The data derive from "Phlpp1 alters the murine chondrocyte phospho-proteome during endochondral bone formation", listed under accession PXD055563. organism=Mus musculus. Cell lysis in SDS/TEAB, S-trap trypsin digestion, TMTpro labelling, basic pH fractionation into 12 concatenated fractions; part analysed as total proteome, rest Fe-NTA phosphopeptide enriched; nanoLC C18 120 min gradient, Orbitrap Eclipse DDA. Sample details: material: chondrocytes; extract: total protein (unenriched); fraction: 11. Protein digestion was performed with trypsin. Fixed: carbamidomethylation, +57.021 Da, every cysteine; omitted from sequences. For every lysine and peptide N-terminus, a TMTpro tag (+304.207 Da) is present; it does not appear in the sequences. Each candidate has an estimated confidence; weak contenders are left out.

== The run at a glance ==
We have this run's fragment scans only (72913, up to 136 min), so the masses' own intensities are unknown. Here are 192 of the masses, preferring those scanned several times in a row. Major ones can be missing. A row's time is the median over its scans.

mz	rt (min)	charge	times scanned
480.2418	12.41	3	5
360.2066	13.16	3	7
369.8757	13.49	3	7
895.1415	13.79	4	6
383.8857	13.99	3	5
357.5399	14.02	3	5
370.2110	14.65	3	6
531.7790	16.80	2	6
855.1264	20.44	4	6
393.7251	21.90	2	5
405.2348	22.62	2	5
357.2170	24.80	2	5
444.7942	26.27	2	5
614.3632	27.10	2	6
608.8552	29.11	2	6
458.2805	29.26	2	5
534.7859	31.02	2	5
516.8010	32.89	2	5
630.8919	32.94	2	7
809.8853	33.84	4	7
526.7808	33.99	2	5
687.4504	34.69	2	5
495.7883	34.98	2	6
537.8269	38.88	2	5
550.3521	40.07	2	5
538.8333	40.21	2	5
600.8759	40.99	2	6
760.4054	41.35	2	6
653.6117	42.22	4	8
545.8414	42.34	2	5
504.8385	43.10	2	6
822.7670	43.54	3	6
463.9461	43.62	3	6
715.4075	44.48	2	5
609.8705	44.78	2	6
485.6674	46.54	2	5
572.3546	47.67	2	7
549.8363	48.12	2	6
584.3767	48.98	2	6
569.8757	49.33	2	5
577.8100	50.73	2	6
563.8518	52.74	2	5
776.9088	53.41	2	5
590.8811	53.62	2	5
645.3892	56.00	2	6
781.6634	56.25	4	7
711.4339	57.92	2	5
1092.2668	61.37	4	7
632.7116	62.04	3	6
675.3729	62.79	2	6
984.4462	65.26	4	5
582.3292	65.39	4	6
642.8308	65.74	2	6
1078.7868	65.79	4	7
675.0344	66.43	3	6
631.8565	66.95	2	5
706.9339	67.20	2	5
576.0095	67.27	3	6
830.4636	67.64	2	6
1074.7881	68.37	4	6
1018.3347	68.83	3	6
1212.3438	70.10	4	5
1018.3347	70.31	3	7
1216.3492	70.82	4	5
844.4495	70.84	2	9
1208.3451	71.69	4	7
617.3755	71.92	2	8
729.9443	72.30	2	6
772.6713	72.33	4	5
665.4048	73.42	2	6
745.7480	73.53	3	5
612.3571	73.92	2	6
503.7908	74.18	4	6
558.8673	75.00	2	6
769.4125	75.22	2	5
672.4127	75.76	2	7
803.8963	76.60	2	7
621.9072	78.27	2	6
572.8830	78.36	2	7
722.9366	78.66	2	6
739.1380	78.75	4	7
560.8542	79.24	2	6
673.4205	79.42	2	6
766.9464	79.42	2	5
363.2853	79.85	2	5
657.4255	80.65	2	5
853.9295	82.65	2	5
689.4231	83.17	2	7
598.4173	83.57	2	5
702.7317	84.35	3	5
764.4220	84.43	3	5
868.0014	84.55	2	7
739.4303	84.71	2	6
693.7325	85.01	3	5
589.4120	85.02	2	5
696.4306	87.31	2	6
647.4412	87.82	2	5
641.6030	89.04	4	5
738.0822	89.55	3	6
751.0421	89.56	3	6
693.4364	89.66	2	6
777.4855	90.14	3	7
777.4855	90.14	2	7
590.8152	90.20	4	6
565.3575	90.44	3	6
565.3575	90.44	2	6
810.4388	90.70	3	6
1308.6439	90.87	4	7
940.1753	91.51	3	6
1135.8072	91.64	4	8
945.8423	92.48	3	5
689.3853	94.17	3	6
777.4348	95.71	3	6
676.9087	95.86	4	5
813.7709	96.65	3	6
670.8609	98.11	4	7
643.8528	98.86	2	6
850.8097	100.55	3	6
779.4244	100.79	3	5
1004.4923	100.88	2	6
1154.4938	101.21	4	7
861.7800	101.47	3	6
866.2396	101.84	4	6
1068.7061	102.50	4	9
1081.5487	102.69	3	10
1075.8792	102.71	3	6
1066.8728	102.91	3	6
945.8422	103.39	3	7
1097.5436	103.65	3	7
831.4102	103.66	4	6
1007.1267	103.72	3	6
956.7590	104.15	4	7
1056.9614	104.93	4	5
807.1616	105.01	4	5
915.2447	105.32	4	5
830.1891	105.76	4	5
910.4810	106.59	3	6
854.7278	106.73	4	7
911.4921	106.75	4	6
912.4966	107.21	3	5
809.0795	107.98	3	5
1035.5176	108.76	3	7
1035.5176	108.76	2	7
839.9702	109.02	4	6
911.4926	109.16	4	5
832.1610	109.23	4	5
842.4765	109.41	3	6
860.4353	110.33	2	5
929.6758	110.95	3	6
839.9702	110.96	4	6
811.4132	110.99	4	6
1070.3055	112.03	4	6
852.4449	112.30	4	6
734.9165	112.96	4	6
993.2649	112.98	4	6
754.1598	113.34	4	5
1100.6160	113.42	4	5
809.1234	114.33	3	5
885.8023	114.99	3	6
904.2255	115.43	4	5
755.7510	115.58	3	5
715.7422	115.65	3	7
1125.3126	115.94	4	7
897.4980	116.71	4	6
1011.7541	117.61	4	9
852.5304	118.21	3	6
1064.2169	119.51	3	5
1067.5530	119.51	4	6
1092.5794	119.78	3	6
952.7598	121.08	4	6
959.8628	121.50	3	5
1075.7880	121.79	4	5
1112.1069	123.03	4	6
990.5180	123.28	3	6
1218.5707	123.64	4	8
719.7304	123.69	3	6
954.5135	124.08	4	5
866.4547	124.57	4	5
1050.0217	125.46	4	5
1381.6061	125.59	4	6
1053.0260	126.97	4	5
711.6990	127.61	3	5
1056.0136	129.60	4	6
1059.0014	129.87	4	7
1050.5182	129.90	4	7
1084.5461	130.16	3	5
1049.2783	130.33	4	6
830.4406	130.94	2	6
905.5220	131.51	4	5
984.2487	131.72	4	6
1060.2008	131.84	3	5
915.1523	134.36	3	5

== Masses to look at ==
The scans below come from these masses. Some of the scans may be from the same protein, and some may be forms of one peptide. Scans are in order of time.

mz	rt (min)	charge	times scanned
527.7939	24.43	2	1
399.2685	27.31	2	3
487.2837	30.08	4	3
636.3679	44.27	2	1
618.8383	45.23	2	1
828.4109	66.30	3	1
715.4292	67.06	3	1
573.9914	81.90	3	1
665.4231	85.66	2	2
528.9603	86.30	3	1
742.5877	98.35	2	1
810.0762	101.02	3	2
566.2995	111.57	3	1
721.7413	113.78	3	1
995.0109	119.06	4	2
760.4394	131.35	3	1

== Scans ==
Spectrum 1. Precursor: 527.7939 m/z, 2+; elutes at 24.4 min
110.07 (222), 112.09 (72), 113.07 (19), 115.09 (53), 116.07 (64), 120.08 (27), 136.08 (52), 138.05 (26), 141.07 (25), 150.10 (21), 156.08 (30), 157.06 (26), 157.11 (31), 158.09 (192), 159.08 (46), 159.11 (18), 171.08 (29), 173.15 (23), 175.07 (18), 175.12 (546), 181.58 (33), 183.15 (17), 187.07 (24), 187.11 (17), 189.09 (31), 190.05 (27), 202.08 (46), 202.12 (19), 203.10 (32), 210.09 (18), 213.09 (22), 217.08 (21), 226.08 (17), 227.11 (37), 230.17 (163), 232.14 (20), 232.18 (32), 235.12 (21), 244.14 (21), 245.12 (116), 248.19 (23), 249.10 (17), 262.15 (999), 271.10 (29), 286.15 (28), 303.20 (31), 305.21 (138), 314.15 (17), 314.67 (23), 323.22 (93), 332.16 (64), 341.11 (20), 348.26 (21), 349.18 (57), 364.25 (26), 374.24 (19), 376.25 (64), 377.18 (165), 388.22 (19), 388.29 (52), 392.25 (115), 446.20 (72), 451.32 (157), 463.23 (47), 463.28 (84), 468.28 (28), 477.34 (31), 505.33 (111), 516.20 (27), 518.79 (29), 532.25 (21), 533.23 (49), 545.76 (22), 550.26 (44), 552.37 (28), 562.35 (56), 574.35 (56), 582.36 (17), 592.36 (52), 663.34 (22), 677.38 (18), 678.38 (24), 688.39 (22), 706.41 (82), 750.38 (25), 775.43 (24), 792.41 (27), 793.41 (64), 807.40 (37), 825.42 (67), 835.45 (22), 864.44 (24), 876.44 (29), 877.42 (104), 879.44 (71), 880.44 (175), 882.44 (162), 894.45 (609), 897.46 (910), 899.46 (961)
Ions assigned:
175.12 → y1 +R
262.15 → y2 +S
349.18 → y3 +S
463.23 → y4 +N
550.26 → y5 +S
663.34 → y6 +I
392.25 → b1 +S
505.33 → b2 +I
592.36 → b3 +S
706.41 → b4 +N
157.11 → y1-H2O
158.09 → y1-NH3
244.14 → y2-H2O
245.12 → y2-NH3
332.16 → y3-NH3
446.20 → y4-NH3
532.25 → y5-H2O
533.23 → y5-NH3
574.35 → b3-H2O
688.39 → b4-H2O
775.43 → b5-H2O
364.25 → a1
477.34 → a2
518.79 → precursor-H2O^2
112.09 → imm(R-NH3)
305.21 → intact tag
Candidate peptides:
1) SISNSSR, leaning, 75%
2) SLSNSSR, doubtful, 25%
The I/L forms fit the peaks equally well.

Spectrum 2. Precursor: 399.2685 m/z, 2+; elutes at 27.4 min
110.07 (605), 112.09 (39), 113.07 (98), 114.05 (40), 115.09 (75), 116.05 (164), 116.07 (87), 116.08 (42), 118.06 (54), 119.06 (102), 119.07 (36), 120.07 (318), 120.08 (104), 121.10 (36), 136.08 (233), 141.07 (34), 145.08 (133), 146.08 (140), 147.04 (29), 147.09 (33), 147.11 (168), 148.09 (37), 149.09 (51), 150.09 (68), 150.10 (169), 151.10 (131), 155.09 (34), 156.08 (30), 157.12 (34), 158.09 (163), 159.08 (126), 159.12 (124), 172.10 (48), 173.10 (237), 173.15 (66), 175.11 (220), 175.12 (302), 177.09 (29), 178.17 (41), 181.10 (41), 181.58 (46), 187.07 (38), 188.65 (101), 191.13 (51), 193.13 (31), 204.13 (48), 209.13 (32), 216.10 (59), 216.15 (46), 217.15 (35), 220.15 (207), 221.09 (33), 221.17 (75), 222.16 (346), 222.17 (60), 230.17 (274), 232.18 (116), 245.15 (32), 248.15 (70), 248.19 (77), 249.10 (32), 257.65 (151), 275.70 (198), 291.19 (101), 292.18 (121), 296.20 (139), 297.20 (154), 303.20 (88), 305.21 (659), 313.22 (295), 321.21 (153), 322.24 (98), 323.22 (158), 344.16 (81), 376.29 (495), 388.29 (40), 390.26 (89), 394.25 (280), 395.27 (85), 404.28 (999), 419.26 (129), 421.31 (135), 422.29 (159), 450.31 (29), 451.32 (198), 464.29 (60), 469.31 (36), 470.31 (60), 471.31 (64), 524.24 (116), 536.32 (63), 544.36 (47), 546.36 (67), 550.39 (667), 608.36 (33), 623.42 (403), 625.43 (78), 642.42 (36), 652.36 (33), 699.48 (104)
Ions assigned: none
Candidate peptides: no peptide assigned

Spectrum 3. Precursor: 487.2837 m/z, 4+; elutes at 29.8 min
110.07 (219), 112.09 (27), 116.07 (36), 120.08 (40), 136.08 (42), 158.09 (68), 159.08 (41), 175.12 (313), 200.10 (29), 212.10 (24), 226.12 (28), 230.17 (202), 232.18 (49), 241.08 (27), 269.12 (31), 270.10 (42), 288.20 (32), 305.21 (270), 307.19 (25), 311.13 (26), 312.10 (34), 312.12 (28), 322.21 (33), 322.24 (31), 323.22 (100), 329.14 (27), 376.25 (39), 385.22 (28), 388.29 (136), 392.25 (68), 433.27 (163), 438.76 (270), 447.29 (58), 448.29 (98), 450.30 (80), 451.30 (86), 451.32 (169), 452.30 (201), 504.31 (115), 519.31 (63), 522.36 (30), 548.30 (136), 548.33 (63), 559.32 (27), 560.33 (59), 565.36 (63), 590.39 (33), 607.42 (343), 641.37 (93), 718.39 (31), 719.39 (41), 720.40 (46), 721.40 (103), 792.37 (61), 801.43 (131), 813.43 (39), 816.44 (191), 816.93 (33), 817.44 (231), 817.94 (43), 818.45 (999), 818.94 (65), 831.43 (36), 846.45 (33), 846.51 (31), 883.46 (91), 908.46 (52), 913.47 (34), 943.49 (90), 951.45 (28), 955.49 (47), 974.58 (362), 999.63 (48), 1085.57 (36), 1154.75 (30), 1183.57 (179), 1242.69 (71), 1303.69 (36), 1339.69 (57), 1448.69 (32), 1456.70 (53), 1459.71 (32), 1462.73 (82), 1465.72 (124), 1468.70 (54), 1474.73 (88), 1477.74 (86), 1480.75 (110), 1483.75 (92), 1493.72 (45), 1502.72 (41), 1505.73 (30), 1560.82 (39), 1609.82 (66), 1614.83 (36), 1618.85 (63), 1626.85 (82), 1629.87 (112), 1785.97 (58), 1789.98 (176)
Ions assigned:
175.12 → y1 +R
607.42 → y2 +K
1154.75 → y4 +KD
433.27 → b1 +Q
548.30 → b2 +D
792.37 → b4 +ED
1339.69 → b6 +KD
158.09 → y1-NH3
590.39 → y2-NH3
112.09 → imm(R-NH3)
305.21 → intact tag
Candidate peptides:
1) QDEDKDKR, fairly confident, 90%

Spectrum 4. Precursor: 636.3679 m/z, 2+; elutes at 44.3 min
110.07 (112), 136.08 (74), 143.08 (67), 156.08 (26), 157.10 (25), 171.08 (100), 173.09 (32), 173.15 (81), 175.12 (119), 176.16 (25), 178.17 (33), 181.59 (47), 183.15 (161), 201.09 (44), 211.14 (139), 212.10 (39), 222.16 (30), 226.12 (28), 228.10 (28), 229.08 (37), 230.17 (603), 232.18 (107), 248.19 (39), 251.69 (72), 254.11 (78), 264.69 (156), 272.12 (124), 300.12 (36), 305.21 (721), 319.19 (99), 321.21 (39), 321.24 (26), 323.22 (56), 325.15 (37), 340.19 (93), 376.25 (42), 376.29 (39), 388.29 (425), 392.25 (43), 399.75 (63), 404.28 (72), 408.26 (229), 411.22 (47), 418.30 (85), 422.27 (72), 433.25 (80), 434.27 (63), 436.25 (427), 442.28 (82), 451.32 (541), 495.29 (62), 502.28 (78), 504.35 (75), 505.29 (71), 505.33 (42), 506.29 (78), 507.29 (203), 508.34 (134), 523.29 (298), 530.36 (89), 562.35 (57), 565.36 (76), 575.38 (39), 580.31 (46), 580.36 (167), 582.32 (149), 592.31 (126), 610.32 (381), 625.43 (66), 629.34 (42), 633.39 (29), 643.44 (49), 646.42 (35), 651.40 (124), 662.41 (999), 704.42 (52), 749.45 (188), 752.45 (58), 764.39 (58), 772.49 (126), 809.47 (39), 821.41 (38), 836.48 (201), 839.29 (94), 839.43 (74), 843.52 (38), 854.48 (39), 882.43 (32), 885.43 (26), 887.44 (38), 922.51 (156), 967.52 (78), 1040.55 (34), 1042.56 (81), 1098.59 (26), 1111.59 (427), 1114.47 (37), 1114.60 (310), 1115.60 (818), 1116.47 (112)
Ions assigned:
451.32 → y1 +K
508.34 → y2 +G
565.36 → y3 +G
662.41 → y4 +P
749.45 → y5 +S
836.48 → y6 +S
436.25 → b1 +M
523.29 → b2 +S
610.32 → b3 +S
764.39 → b5 +PG
821.41 → b6 +G
592.31 → b3-H2O
408.26 → a1
495.29 → a2
582.32 → a3
212.10 → internal PGG
254.11 → internal SSP-H2O
272.12 → internal SSP
305.21 → intact tag
Candidate peptides:
1) MSSPGGK, confident, 99%

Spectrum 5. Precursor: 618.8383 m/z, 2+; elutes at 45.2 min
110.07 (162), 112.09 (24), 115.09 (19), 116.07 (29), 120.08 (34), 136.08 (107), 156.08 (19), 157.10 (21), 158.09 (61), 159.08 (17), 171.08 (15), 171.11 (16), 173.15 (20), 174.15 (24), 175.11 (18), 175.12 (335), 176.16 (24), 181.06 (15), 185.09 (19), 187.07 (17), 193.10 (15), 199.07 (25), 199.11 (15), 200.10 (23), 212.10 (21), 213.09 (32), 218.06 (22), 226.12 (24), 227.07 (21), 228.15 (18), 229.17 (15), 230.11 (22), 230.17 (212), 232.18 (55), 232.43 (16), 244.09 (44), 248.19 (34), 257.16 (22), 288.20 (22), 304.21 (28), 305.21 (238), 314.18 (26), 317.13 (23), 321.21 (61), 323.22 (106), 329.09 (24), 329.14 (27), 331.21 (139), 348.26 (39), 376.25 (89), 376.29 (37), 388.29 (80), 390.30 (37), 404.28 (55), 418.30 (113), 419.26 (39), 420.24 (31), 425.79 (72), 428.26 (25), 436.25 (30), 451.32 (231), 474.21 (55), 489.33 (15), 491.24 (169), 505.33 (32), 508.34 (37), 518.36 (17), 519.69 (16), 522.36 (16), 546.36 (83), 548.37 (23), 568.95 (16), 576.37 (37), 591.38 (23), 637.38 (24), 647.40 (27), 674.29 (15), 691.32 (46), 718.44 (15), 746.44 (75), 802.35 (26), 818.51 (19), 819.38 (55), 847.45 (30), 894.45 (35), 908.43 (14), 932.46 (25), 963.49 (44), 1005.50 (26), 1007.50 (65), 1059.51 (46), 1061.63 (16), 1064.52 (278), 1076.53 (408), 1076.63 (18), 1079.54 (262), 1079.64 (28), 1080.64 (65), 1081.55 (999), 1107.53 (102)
Ions assigned:
175.12 → y1 +R
331.21 → y3 +GV
491.24 → y4 +C
691.32 → y6 +AE
819.38 → y7 +Q
418.30 → b1 +L
546.36 → b2 +Q
746.44 → b4 +AE
963.49 → b6 +CG
158.09 → y1-NH3
257.16 → y2-NH3
314.18 → y3-NH3
474.21 → y4-NH3
674.29 → y6-NH3
802.35 → y7-NH3
390.30 → a1
518.36 → a2
718.44 → a4
317.13 → internal CGV
329.14 → internal QAE
112.09 → imm(R-NH3)
305.21 → intact tag
Candidate peptides:
1) LQAECGVR, confident, 99%

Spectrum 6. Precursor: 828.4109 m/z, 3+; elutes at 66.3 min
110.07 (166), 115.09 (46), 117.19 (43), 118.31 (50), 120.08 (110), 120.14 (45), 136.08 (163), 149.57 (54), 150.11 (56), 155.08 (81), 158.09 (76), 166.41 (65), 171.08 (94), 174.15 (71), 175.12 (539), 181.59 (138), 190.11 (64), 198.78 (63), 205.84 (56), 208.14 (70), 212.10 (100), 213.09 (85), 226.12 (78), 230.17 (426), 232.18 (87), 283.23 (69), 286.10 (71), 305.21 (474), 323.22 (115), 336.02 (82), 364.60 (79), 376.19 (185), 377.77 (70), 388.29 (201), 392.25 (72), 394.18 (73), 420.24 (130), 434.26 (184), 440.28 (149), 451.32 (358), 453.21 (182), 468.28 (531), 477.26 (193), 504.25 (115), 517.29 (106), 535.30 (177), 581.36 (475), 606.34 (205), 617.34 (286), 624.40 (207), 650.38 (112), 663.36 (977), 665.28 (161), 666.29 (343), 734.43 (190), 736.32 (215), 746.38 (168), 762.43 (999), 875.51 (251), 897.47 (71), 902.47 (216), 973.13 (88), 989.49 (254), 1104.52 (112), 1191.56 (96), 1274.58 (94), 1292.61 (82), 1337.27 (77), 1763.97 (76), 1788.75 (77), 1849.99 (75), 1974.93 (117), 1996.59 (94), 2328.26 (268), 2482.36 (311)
Ions assigned:
175.12 → y1 +R
376.19 → y4 +GGS
504.25 → y5 +Q
617.34 → y6 +L
746.38 → y7 +E
902.47 → y9 +GV
989.49 → y10 +S
1104.52 → y11 +D
1191.56 → y12 +S
1292.61 → y13 +T
434.26 → b1 +E
535.30 → b2 +T
606.34 → b3 +A
663.36 → b4 +G
762.43 → b5 +V
875.51 → b6 +L
158.09 → y1-NH3
517.29 → b2-H2O
734.43 → a5
305.21 → intact tag
Candidate peptides:
1) ETAGVLSNDTSDSGVELQGGSR, confident, 99%

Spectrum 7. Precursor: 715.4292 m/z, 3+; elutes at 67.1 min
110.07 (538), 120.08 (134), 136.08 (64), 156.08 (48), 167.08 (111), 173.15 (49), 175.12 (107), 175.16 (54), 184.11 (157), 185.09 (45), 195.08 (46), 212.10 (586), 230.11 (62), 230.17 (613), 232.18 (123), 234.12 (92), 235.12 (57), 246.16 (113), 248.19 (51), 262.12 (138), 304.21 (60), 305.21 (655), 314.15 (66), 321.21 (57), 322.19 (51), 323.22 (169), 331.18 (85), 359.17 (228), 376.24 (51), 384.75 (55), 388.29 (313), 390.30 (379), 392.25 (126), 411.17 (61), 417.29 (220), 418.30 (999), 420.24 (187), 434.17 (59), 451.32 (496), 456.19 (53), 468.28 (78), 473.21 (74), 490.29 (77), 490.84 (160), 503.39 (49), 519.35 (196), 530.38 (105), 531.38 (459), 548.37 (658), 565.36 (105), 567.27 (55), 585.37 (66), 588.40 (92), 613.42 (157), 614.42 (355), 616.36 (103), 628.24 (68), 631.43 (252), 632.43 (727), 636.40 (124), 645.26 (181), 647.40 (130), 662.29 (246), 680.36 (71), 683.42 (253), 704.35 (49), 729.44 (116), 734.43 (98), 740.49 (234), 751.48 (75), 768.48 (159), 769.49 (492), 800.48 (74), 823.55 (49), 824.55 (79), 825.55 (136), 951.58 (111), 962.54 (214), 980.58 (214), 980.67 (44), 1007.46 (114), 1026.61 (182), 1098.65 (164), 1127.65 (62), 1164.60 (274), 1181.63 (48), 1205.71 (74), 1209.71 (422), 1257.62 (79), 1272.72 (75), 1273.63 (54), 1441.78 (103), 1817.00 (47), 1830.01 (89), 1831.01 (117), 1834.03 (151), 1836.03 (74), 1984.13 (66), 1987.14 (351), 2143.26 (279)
Ions assigned:
451.32 → y1 +K
548.37 → y2 +P
980.67 → y3 +K
490.84 → y3^2
418.30 → b1 +L
519.35 → b2 +T
647.40 → b3 +Q
734.43 → b4 +S
962.54 → b6 +LD
1164.60 → b8 +SD
390.30 → a1
305.21 → intact tag
Candidate peptides:
1) LTQSLDSDKPK, confident, 99%

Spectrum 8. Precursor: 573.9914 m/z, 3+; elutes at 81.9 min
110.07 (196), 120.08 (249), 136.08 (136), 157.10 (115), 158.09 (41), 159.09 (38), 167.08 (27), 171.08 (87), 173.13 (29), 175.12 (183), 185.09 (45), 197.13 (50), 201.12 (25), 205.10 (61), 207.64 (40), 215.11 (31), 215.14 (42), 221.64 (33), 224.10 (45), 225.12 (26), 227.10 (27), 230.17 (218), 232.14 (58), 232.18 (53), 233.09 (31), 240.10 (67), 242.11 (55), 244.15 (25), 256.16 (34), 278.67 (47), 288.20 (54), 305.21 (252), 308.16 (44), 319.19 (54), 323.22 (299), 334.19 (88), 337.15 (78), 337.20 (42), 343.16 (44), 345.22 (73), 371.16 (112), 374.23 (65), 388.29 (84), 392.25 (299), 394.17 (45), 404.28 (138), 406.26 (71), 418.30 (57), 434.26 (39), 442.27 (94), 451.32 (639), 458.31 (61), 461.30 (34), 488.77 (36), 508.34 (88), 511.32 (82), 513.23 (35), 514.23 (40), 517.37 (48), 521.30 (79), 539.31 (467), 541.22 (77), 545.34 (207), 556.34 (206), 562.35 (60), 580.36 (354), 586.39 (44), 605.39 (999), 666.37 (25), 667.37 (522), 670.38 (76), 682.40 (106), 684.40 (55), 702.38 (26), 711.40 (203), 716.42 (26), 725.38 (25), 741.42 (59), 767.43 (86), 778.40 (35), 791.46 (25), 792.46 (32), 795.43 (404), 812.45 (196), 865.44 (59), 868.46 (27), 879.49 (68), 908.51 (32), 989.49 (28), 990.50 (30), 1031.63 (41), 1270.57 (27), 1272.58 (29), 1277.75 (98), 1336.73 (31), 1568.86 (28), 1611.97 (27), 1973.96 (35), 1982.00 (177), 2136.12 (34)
Ions assigned:
451.32 → y1 +K
580.36 → y2 +E
711.40 → y3 +M
812.45 → y4 +T
392.25 → b1 +S
539.31 → b2 +F
667.37 → b3 +Q
795.43 → b4 +Q
908.51 → b5 +L
562.35 → y2-H2O
521.30 → b2-H2O
778.40 → b4-NH3
511.32 → a2
767.43 → a4
120.08 → imm(F)
305.21 → intact tag
Candidate peptides:
1) SFQQLTMEK, confident, 99%

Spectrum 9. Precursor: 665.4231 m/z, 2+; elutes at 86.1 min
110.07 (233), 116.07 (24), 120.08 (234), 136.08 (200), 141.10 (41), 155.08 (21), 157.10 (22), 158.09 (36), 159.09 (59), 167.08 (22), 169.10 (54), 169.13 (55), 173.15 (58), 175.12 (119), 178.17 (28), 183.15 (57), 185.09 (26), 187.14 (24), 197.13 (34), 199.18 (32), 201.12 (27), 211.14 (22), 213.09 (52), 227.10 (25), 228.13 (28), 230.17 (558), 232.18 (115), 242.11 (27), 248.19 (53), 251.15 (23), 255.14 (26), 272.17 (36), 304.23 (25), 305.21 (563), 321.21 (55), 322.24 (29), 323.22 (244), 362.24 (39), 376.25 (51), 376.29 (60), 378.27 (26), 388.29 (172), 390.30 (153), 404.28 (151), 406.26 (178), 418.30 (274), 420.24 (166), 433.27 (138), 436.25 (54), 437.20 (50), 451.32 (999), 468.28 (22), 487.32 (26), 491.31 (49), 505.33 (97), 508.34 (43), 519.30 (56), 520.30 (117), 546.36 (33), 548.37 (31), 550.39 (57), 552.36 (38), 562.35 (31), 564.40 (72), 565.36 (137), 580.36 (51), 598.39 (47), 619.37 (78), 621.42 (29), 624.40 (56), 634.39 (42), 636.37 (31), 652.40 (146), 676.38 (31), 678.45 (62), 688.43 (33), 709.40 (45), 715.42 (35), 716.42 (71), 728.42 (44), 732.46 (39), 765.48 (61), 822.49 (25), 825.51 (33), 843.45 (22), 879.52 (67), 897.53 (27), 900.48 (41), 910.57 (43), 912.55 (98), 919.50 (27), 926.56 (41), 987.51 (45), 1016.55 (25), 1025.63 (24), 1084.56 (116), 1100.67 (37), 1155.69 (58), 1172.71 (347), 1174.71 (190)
Ions assigned:
451.32 → y1 +K
508.34 → y2 +G
565.36 → y3 +G
678.45 → y4 +L
912.55 → y6 +AY
418.30 → b1 +I
652.40 → b3 +AY
765.48 → b4 +L
879.52 → b6 +GG
491.31 → y2-NH3
634.39 → b3-H2O
390.30 → a1
624.40 → a3
228.13 → internal LGG
136.08 → imm(Y)
305.21 → intact tag
Candidate peptides:
1) IAYLGGK, fairly confident, 90%

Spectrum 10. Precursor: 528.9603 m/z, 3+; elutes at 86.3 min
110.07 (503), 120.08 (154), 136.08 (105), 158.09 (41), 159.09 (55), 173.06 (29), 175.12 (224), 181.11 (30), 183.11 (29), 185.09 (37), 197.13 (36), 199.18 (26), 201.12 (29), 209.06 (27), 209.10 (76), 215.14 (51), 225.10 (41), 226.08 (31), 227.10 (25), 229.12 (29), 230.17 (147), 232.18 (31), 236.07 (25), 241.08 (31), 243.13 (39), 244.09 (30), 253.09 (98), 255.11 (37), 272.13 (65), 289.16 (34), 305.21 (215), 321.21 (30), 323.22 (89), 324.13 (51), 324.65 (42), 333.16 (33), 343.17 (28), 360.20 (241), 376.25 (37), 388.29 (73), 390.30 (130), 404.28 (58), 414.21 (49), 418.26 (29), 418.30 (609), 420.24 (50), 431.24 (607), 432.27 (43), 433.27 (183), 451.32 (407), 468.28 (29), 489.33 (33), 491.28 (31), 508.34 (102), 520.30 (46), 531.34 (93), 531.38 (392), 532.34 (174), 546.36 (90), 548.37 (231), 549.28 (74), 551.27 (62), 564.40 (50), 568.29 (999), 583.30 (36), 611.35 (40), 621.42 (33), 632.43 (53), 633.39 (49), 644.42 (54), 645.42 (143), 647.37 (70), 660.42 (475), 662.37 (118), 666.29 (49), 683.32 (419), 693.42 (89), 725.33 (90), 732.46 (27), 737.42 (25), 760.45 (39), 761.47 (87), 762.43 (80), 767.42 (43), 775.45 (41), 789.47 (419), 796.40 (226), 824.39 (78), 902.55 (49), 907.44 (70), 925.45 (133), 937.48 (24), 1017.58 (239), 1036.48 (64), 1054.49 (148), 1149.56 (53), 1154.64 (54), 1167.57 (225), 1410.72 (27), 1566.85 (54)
Ions assigned:
175.12 → y1 +R
289.16 → y2 +N
360.20 → y3 +A
431.24 → y4 +A
568.29 → y5 +H
683.32 → y6 +D
796.40 → y7 +L
925.45 → y8 +E
1054.49 → y9 +E
1167.57 → y10 +L
418.30 → b1 +L
531.38 → b2 +L
660.42 → b3 +E
789.47 → b4 +E
902.55 → b5 +L
1017.58 → b6 +D
1154.64 → b7 +H
158.09 → y1-NH3
272.13 → y2-NH3
343.17 → y3-NH3
414.21 → y4-NH3
551.27 → y5-NH3
666.29 → y6-NH3
333.16 → y6-H2O^2
907.44 → y8-H2O
1036.48 → y9-H2O
1149.56 → y10-H2O
390.30 → a1
632.43 → a3
761.47 → a4
181.11 → internal HA-CO
201.12 → internal LD-CO
209.10 → internal HA
215.14 → internal LE-CO
225.10 → internal DH-CO
229.12 → internal LD
243.13 → internal LE
253.09 → internal DH
324.13 → internal DHA
110.07 → imm(H)
305.21 → intact tag
Candidate peptides:
1) LLEELDHAANR, confident, 99%

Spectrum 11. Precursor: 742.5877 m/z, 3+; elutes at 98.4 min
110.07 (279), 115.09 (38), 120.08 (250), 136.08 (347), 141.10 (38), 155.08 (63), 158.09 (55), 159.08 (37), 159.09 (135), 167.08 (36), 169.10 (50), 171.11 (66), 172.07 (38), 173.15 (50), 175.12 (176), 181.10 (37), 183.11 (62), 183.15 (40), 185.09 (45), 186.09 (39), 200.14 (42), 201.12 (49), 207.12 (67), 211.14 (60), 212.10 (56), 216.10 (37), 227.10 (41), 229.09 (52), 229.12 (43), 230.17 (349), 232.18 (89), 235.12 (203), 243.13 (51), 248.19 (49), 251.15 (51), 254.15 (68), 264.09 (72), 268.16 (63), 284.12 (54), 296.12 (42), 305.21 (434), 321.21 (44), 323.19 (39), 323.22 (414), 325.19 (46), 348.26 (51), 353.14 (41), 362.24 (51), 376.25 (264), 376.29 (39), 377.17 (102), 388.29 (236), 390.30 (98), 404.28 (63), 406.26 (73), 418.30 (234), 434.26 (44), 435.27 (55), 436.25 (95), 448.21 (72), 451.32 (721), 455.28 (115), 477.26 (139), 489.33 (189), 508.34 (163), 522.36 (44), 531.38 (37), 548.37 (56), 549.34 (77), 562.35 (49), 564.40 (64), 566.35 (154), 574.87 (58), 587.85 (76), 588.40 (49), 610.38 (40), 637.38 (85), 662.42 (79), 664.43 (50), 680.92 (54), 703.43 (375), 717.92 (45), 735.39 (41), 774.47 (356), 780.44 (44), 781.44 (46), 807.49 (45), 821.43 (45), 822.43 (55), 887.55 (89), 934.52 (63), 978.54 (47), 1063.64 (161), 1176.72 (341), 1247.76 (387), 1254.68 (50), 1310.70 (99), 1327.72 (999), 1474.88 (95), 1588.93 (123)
Ions assigned: none
Candidate peptides: unknown

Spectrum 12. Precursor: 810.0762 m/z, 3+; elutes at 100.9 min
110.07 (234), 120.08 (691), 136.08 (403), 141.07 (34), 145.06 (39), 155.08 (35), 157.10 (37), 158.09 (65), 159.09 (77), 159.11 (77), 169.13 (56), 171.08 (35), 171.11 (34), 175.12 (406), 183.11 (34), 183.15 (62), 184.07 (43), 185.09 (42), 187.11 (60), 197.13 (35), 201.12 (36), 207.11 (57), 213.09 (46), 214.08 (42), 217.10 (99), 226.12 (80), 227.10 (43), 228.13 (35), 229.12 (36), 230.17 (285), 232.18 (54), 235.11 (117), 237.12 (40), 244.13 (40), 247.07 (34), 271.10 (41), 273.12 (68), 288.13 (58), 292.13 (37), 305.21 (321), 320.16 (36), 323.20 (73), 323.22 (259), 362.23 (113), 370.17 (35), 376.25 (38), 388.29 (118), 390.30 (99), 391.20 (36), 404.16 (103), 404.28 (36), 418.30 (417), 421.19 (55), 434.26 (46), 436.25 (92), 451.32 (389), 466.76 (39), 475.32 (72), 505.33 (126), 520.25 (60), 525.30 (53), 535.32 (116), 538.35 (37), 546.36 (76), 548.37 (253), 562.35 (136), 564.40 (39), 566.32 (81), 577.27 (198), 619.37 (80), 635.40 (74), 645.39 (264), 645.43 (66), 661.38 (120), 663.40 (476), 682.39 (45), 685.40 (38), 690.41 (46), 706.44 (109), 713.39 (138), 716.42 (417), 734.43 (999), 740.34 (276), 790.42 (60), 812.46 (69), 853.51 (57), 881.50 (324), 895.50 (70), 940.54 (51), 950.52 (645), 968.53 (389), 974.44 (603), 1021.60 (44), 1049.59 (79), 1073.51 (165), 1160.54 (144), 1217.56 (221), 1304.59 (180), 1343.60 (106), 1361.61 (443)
Ions assigned:
175.12 → y1 +R
421.19 → y3 +MD
520.25 → y4 +V
577.27 → y5 +G
740.34 → y6 +Y
974.44 → y8 +YA
1073.51 → y9 +V
1160.54 → y10 +S
1217.56 → y11 +G
1304.59 → y12 +S
1361.61 → y13 +G
418.30 → b1 +I
505.33 → b2 +S
562.35 → b3 +G
663.40 → b4 +T
734.43 → b5 +A
881.50 → b6 +F
968.53 → b7 +S
158.09 → y1-NH3
273.12 → y2-NH3
404.16 → y3-NH3
1343.60 → y13-H2O
645.39 → b4-H2O
716.42 → b5-H2O
950.52 → b7-H2O
1049.59 → b8-H2O
390.30 → a1
635.40 → a4
706.44 → a5
853.51 → a6
940.54 → a7
145.06 → internal SG
157.10 → internal VG
159.11 → internal SV-CO
187.11 → internal SV
207.11 → internal FS-CO
217.10 → internal FS-H2O
226.12 → internal SVG-H2O
235.11 → internal FS
244.13 → internal SVG
247.07 → internal MD
292.13 → internal AYG
320.16 → internal TAF
391.20 → internal FSVG
120.08 → imm(F)
136.08 → imm(Y)
305.21 → intact tag
Candidate peptides:
1) ISGTAFSVGSGSVYAYGVMDR, confident, 99%

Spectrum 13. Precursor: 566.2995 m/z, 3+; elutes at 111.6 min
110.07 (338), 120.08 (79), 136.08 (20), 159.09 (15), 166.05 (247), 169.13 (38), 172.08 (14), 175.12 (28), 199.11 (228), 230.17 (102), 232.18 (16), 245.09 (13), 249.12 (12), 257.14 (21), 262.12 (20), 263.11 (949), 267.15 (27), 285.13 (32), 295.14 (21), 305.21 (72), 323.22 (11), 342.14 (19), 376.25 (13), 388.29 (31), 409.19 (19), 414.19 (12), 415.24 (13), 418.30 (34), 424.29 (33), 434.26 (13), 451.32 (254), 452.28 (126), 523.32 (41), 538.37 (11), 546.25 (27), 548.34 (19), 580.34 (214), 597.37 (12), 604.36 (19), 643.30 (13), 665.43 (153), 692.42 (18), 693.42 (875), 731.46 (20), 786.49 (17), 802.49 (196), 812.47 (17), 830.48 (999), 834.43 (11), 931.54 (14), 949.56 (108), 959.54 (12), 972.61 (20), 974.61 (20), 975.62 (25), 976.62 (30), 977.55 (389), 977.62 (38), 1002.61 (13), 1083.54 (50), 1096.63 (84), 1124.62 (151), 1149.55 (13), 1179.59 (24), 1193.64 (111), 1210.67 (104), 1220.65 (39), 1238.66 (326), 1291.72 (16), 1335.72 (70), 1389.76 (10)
Ions assigned:
166.05 → y1 +M[Oxidation]
263.11 → y2 +P
452.28 → b1 +F
523.32 → b2 +A
580.34 → b3 +G
693.42 → b4 +L
830.48 → b5 +H
977.55 → b6 +F
1124.62 → b7 +F
1238.66 → b8 +N
1335.72 → b9 +P
199.11 → y2-CH4SO
245.09 → y2-H2O
812.47 → b5-H2O
959.54 → b6-H2O
1220.65 → b8-H2O
424.29 → a1
665.43 → a4
802.49 → a5
949.56 → a6
1096.63 → a7
1210.67 → a8
257.14 → internal HF-CO
262.12 → internal FN
267.15 → internal FF-CO
285.13 → internal HF
295.14 → internal FF
409.19 → internal FFN
546.25 → internal HFFN
110.07 → imm(H)
120.08 → imm(F)
305.21 → intact tag
Candidate peptides:
1) FAGLHFFNPVPM[Oxidation], confident, 98%

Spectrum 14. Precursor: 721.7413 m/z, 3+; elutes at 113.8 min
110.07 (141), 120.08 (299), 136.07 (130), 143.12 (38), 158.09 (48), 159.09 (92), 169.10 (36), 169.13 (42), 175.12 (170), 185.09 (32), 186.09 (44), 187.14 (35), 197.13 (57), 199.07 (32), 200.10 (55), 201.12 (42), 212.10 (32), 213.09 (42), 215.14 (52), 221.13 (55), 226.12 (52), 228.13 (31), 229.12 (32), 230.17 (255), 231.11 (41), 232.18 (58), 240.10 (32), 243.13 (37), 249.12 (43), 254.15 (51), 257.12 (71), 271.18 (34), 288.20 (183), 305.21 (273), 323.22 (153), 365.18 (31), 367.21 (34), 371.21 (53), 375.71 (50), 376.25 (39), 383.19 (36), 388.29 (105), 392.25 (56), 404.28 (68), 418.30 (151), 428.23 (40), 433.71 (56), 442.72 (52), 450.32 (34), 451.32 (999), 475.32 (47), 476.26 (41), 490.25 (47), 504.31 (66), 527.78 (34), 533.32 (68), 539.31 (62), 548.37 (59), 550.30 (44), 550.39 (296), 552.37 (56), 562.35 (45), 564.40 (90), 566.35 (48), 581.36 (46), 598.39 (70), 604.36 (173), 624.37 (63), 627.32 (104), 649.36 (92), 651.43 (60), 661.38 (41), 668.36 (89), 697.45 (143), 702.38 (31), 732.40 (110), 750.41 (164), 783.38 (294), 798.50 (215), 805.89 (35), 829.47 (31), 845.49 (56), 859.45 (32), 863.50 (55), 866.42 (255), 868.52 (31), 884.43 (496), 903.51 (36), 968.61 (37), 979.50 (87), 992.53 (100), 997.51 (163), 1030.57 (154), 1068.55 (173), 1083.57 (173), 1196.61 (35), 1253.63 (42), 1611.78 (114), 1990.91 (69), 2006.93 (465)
Ions assigned:
451.32 → y1 +K
564.40 → y2 +L
651.43 → y3 +S
550.30 → b3 +GMG
649.36 → b4 +V
750.41 → b5 +T
863.50 → b6 +L
992.53 → b7 +E
732.40 → b5-H2O
845.49 → b6-H2O
120.08 → imm(F)
305.21 → intact tag
Candidate peptides:
1) GMGVTLEAFTEASLK at M+1, confident, 99%

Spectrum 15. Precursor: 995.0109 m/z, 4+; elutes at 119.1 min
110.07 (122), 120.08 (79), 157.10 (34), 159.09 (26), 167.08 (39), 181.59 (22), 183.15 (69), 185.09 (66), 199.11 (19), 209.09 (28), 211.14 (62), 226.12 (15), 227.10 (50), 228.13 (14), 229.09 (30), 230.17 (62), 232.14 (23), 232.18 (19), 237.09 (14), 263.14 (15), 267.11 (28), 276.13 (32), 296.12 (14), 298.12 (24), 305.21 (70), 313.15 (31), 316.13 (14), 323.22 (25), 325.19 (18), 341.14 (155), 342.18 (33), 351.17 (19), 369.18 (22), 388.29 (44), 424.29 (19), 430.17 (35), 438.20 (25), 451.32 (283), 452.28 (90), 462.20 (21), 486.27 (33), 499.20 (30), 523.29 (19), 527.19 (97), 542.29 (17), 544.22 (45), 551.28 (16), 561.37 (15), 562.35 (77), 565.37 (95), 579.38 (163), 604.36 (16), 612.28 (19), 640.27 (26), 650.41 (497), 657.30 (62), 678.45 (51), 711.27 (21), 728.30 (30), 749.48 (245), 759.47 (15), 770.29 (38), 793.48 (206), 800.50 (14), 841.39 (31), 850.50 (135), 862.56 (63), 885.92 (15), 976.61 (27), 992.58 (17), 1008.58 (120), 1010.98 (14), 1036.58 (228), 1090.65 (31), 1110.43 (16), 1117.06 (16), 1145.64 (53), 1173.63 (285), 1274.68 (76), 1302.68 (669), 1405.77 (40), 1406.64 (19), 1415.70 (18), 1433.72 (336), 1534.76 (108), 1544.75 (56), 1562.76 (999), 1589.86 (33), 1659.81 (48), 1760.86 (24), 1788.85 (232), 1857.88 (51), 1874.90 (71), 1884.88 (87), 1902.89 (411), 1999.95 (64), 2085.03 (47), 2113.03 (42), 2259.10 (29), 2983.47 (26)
Ions assigned:
451.32 → y1 +K
579.38 → y2 +Q
650.41 → y3 +A
749.48 → y4 +V
862.56 → y5 +L
976.61 → y6 +N
1090.65 → y7 +N
1405.77 → y10 +PSM
1589.86 → y12 +PS
452.28 → b1 +F
565.37 → b2 +I
678.45 → b3 +L
793.48 → b4 +D
850.50 → b5 +G
1036.58 → b6 +W
1173.63 → b7 +H
1302.68 → b8 +E
1433.72 → b9 +M
1562.76 → b10 +E
1659.81 → b11 +P
1788.85 → b12 +E
1902.89 → b13 +N
1999.95 → b14 +P
2113.03 → b15 +L
561.37 → y2-H2O
562.35 → y2-NH3
1415.70 → b9-H2O
1544.75 → b10-H2O
885.92 → b12-H2O^2
1884.88 → b13-H2O
424.29 → a1
1008.58 → a6
1145.64 → a7
1274.68 → a8
1534.76 → a10
1760.86 → a12
1874.90 → a13
2085.03 → a15
157.10 → internal PS-CO
167.08 → internal PS-H2O
183.15 → internal PL-CO
185.09 → internal PS
199.11 → internal EP-CO
209.09 → internal EP-H2O
211.14 → internal PL
226.12 → internal QP
227.10 → internal EP
228.13 → internal NL
229.09 → internal NN
267.11 → internal HE
276.13 → internal FQ
298.12 → internal PSM-H2O
313.15 → internal QPS
316.13 → internal PSM
325.19 → internal NPL
341.14 → internal PEN
342.18 → internal NNL
369.18 → internal PSPS
430.17 → internal PSMN
438.20 → internal PENP
486.27 → internal PLFQ
527.19 → internal HEME
544.22 → internal PSMNN
551.28 → internal PENPL
657.30 → internal PSMNNL
110.07 → imm(H)
120.08 → imm(F)
159.09 → imm(W)
305.21 → intact tag
Candidate peptides:
1) FILDGWHEMEPENPLFQPSPSMNNLVAQK, confident, 99%

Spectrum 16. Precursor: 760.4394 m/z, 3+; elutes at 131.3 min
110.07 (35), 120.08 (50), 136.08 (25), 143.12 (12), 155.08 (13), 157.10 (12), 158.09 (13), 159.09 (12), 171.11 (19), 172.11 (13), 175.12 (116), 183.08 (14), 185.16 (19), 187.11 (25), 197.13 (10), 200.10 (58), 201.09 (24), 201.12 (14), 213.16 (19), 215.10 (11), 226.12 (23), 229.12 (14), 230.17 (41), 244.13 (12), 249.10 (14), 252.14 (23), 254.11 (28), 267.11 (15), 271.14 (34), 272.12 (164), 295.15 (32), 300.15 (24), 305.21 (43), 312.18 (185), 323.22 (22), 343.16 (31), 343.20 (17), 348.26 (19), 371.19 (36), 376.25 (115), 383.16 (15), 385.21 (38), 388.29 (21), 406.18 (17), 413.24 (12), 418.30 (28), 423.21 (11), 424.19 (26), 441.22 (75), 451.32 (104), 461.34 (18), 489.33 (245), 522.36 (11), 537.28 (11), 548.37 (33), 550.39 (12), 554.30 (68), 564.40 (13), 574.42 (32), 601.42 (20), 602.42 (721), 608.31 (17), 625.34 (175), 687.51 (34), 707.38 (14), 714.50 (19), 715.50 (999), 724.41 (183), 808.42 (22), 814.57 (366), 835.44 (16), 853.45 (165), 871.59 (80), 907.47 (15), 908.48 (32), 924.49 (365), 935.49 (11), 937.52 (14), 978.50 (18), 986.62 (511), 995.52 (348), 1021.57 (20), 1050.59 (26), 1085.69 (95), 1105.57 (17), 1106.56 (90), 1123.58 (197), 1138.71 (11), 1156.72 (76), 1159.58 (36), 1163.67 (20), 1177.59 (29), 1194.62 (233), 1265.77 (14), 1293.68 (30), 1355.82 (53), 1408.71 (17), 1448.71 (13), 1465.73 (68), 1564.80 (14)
Ions assigned:
175.12 → y1 +R
312.18 → y2 +H
441.22 → y3 +E
554.30 → y4 +I
625.34 → y5 +A
724.41 → y6 +V
853.45 → y7 +E
924.49 → y8 +A
995.52 → y9 +A
1123.58 → y10 +Q
1194.62 → y11 +A
1293.68 → y12 +V
1408.71 → y13 +D
1465.73 → y14 +G
1564.80 → y15 +V
376.25 → b1 +A
489.33 → b2 +L
602.42 → b3 +L
715.50 → b4 +L
814.57 → b5 +V
871.59 → b6 +G
986.62 → b7 +D
1085.69 → b8 +V
1156.72 → b9 +A
1355.82 → b11 +QA
158.09 → y1-NH3
295.15 → y2-NH3
423.21 → y3-H2O
424.19 → y3-NH3
537.28 → y4-NH3
608.31 → y5-NH3
707.38 → y6-NH3
835.44 → y7-H2O
907.47 → y8-NH3
978.50 → y9-NH3
1105.57 → y10-H2O
1106.56 → y10-NH3
1177.59 → y11-NH3
1448.71 → y14-NH3
1138.71 → b9-H2O
348.26 → a1
461.34 → a2
574.42 → a3
687.51 → a4
143.12 → internal VA-CO
157.10 → internal VG
171.11 → internal VA
172.11 → internal AQ-CO
183.08 → internal AE-H2O
185.16 → internal LV-CO
187.11 → internal DV-CO
200.10 → internal AQ
201.09 → internal AE
201.12 → internal EV-CO
213.16 → internal LV
215.10 → internal DV
229.12 → internal EV
249.10 → internal EH-H2O
267.11 → internal EH
271.14 → internal AQA
272.12 → internal VGD
300.15 → internal AEV
343.16 → internal GDVA
371.19 → internal VGDV
385.21 → internal LVGD
413.24 → internal EVAI
110.07 → imm(H)
305.21 → intact tag
Candidate peptides:
1) ALLLVGDVAQAAEVAIEHR, confident, 99%

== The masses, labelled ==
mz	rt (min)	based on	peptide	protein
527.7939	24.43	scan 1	SISNSSR (I or L uncertain)	Raph1
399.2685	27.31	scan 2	not assigned	-
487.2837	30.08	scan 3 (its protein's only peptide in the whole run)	QDEDKDKR	Srrm1 (rests on one peptide)
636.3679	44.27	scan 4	MSSPGGK	Raph1
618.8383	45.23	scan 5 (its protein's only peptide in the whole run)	LQAECGVR	Dapk3 (rests on one peptide)
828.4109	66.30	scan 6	ETAGVLSNDTSDSGVELQGGSR	Tacc1
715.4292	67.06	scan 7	LTQSLDSDKPK	Raph1
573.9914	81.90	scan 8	SFQQLTMEK	Tacc1
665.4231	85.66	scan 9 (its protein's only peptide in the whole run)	IAYLGGK	Dio2 (rests on one peptide)
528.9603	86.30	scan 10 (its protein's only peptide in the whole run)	LLEELDHAANR	Znhit2 (rests on one peptide)
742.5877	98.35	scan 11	not assigned	-
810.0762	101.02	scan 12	ISGTAFSVGSGSVYAYGVMDR	Psmb5
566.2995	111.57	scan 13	FAGLHFFNPVPM[Oxidation]	Hadh
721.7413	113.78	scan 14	GMGVTLEAFTEASLK at M+1	Tacc1
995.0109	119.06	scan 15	FILDGWHEMEPENPLFQPSPSMNNLVAQK	Hadh
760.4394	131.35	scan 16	ALLLVGDVAQAAEVAIEHR	Vps16

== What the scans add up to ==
- Scans 1, 4 and 7: 3 peptides of Ras association (RalGDS/AF-6) and pleckstrin homology domains 1 (Raph1, F2Z3U3). These scans cover residues 38-48, 203-209 and 978-984 of its 1266 residues.
- Scans 6, 8 and 14: 3 peptides of Transforming, acidic coiled-coil containing protein 1 (Tacc1, F8VQ95). These scans cover residues 201-215, 290-311 and 637-645 of its 776 residues.
- Scans 13 and 15: 2 peptides of Hydroxyacyl-coenzyme A dehydrogenase, mitochondrial (Hadh, Q61425). These scans cover residues 166-177 and 272-300 of its 314 residues.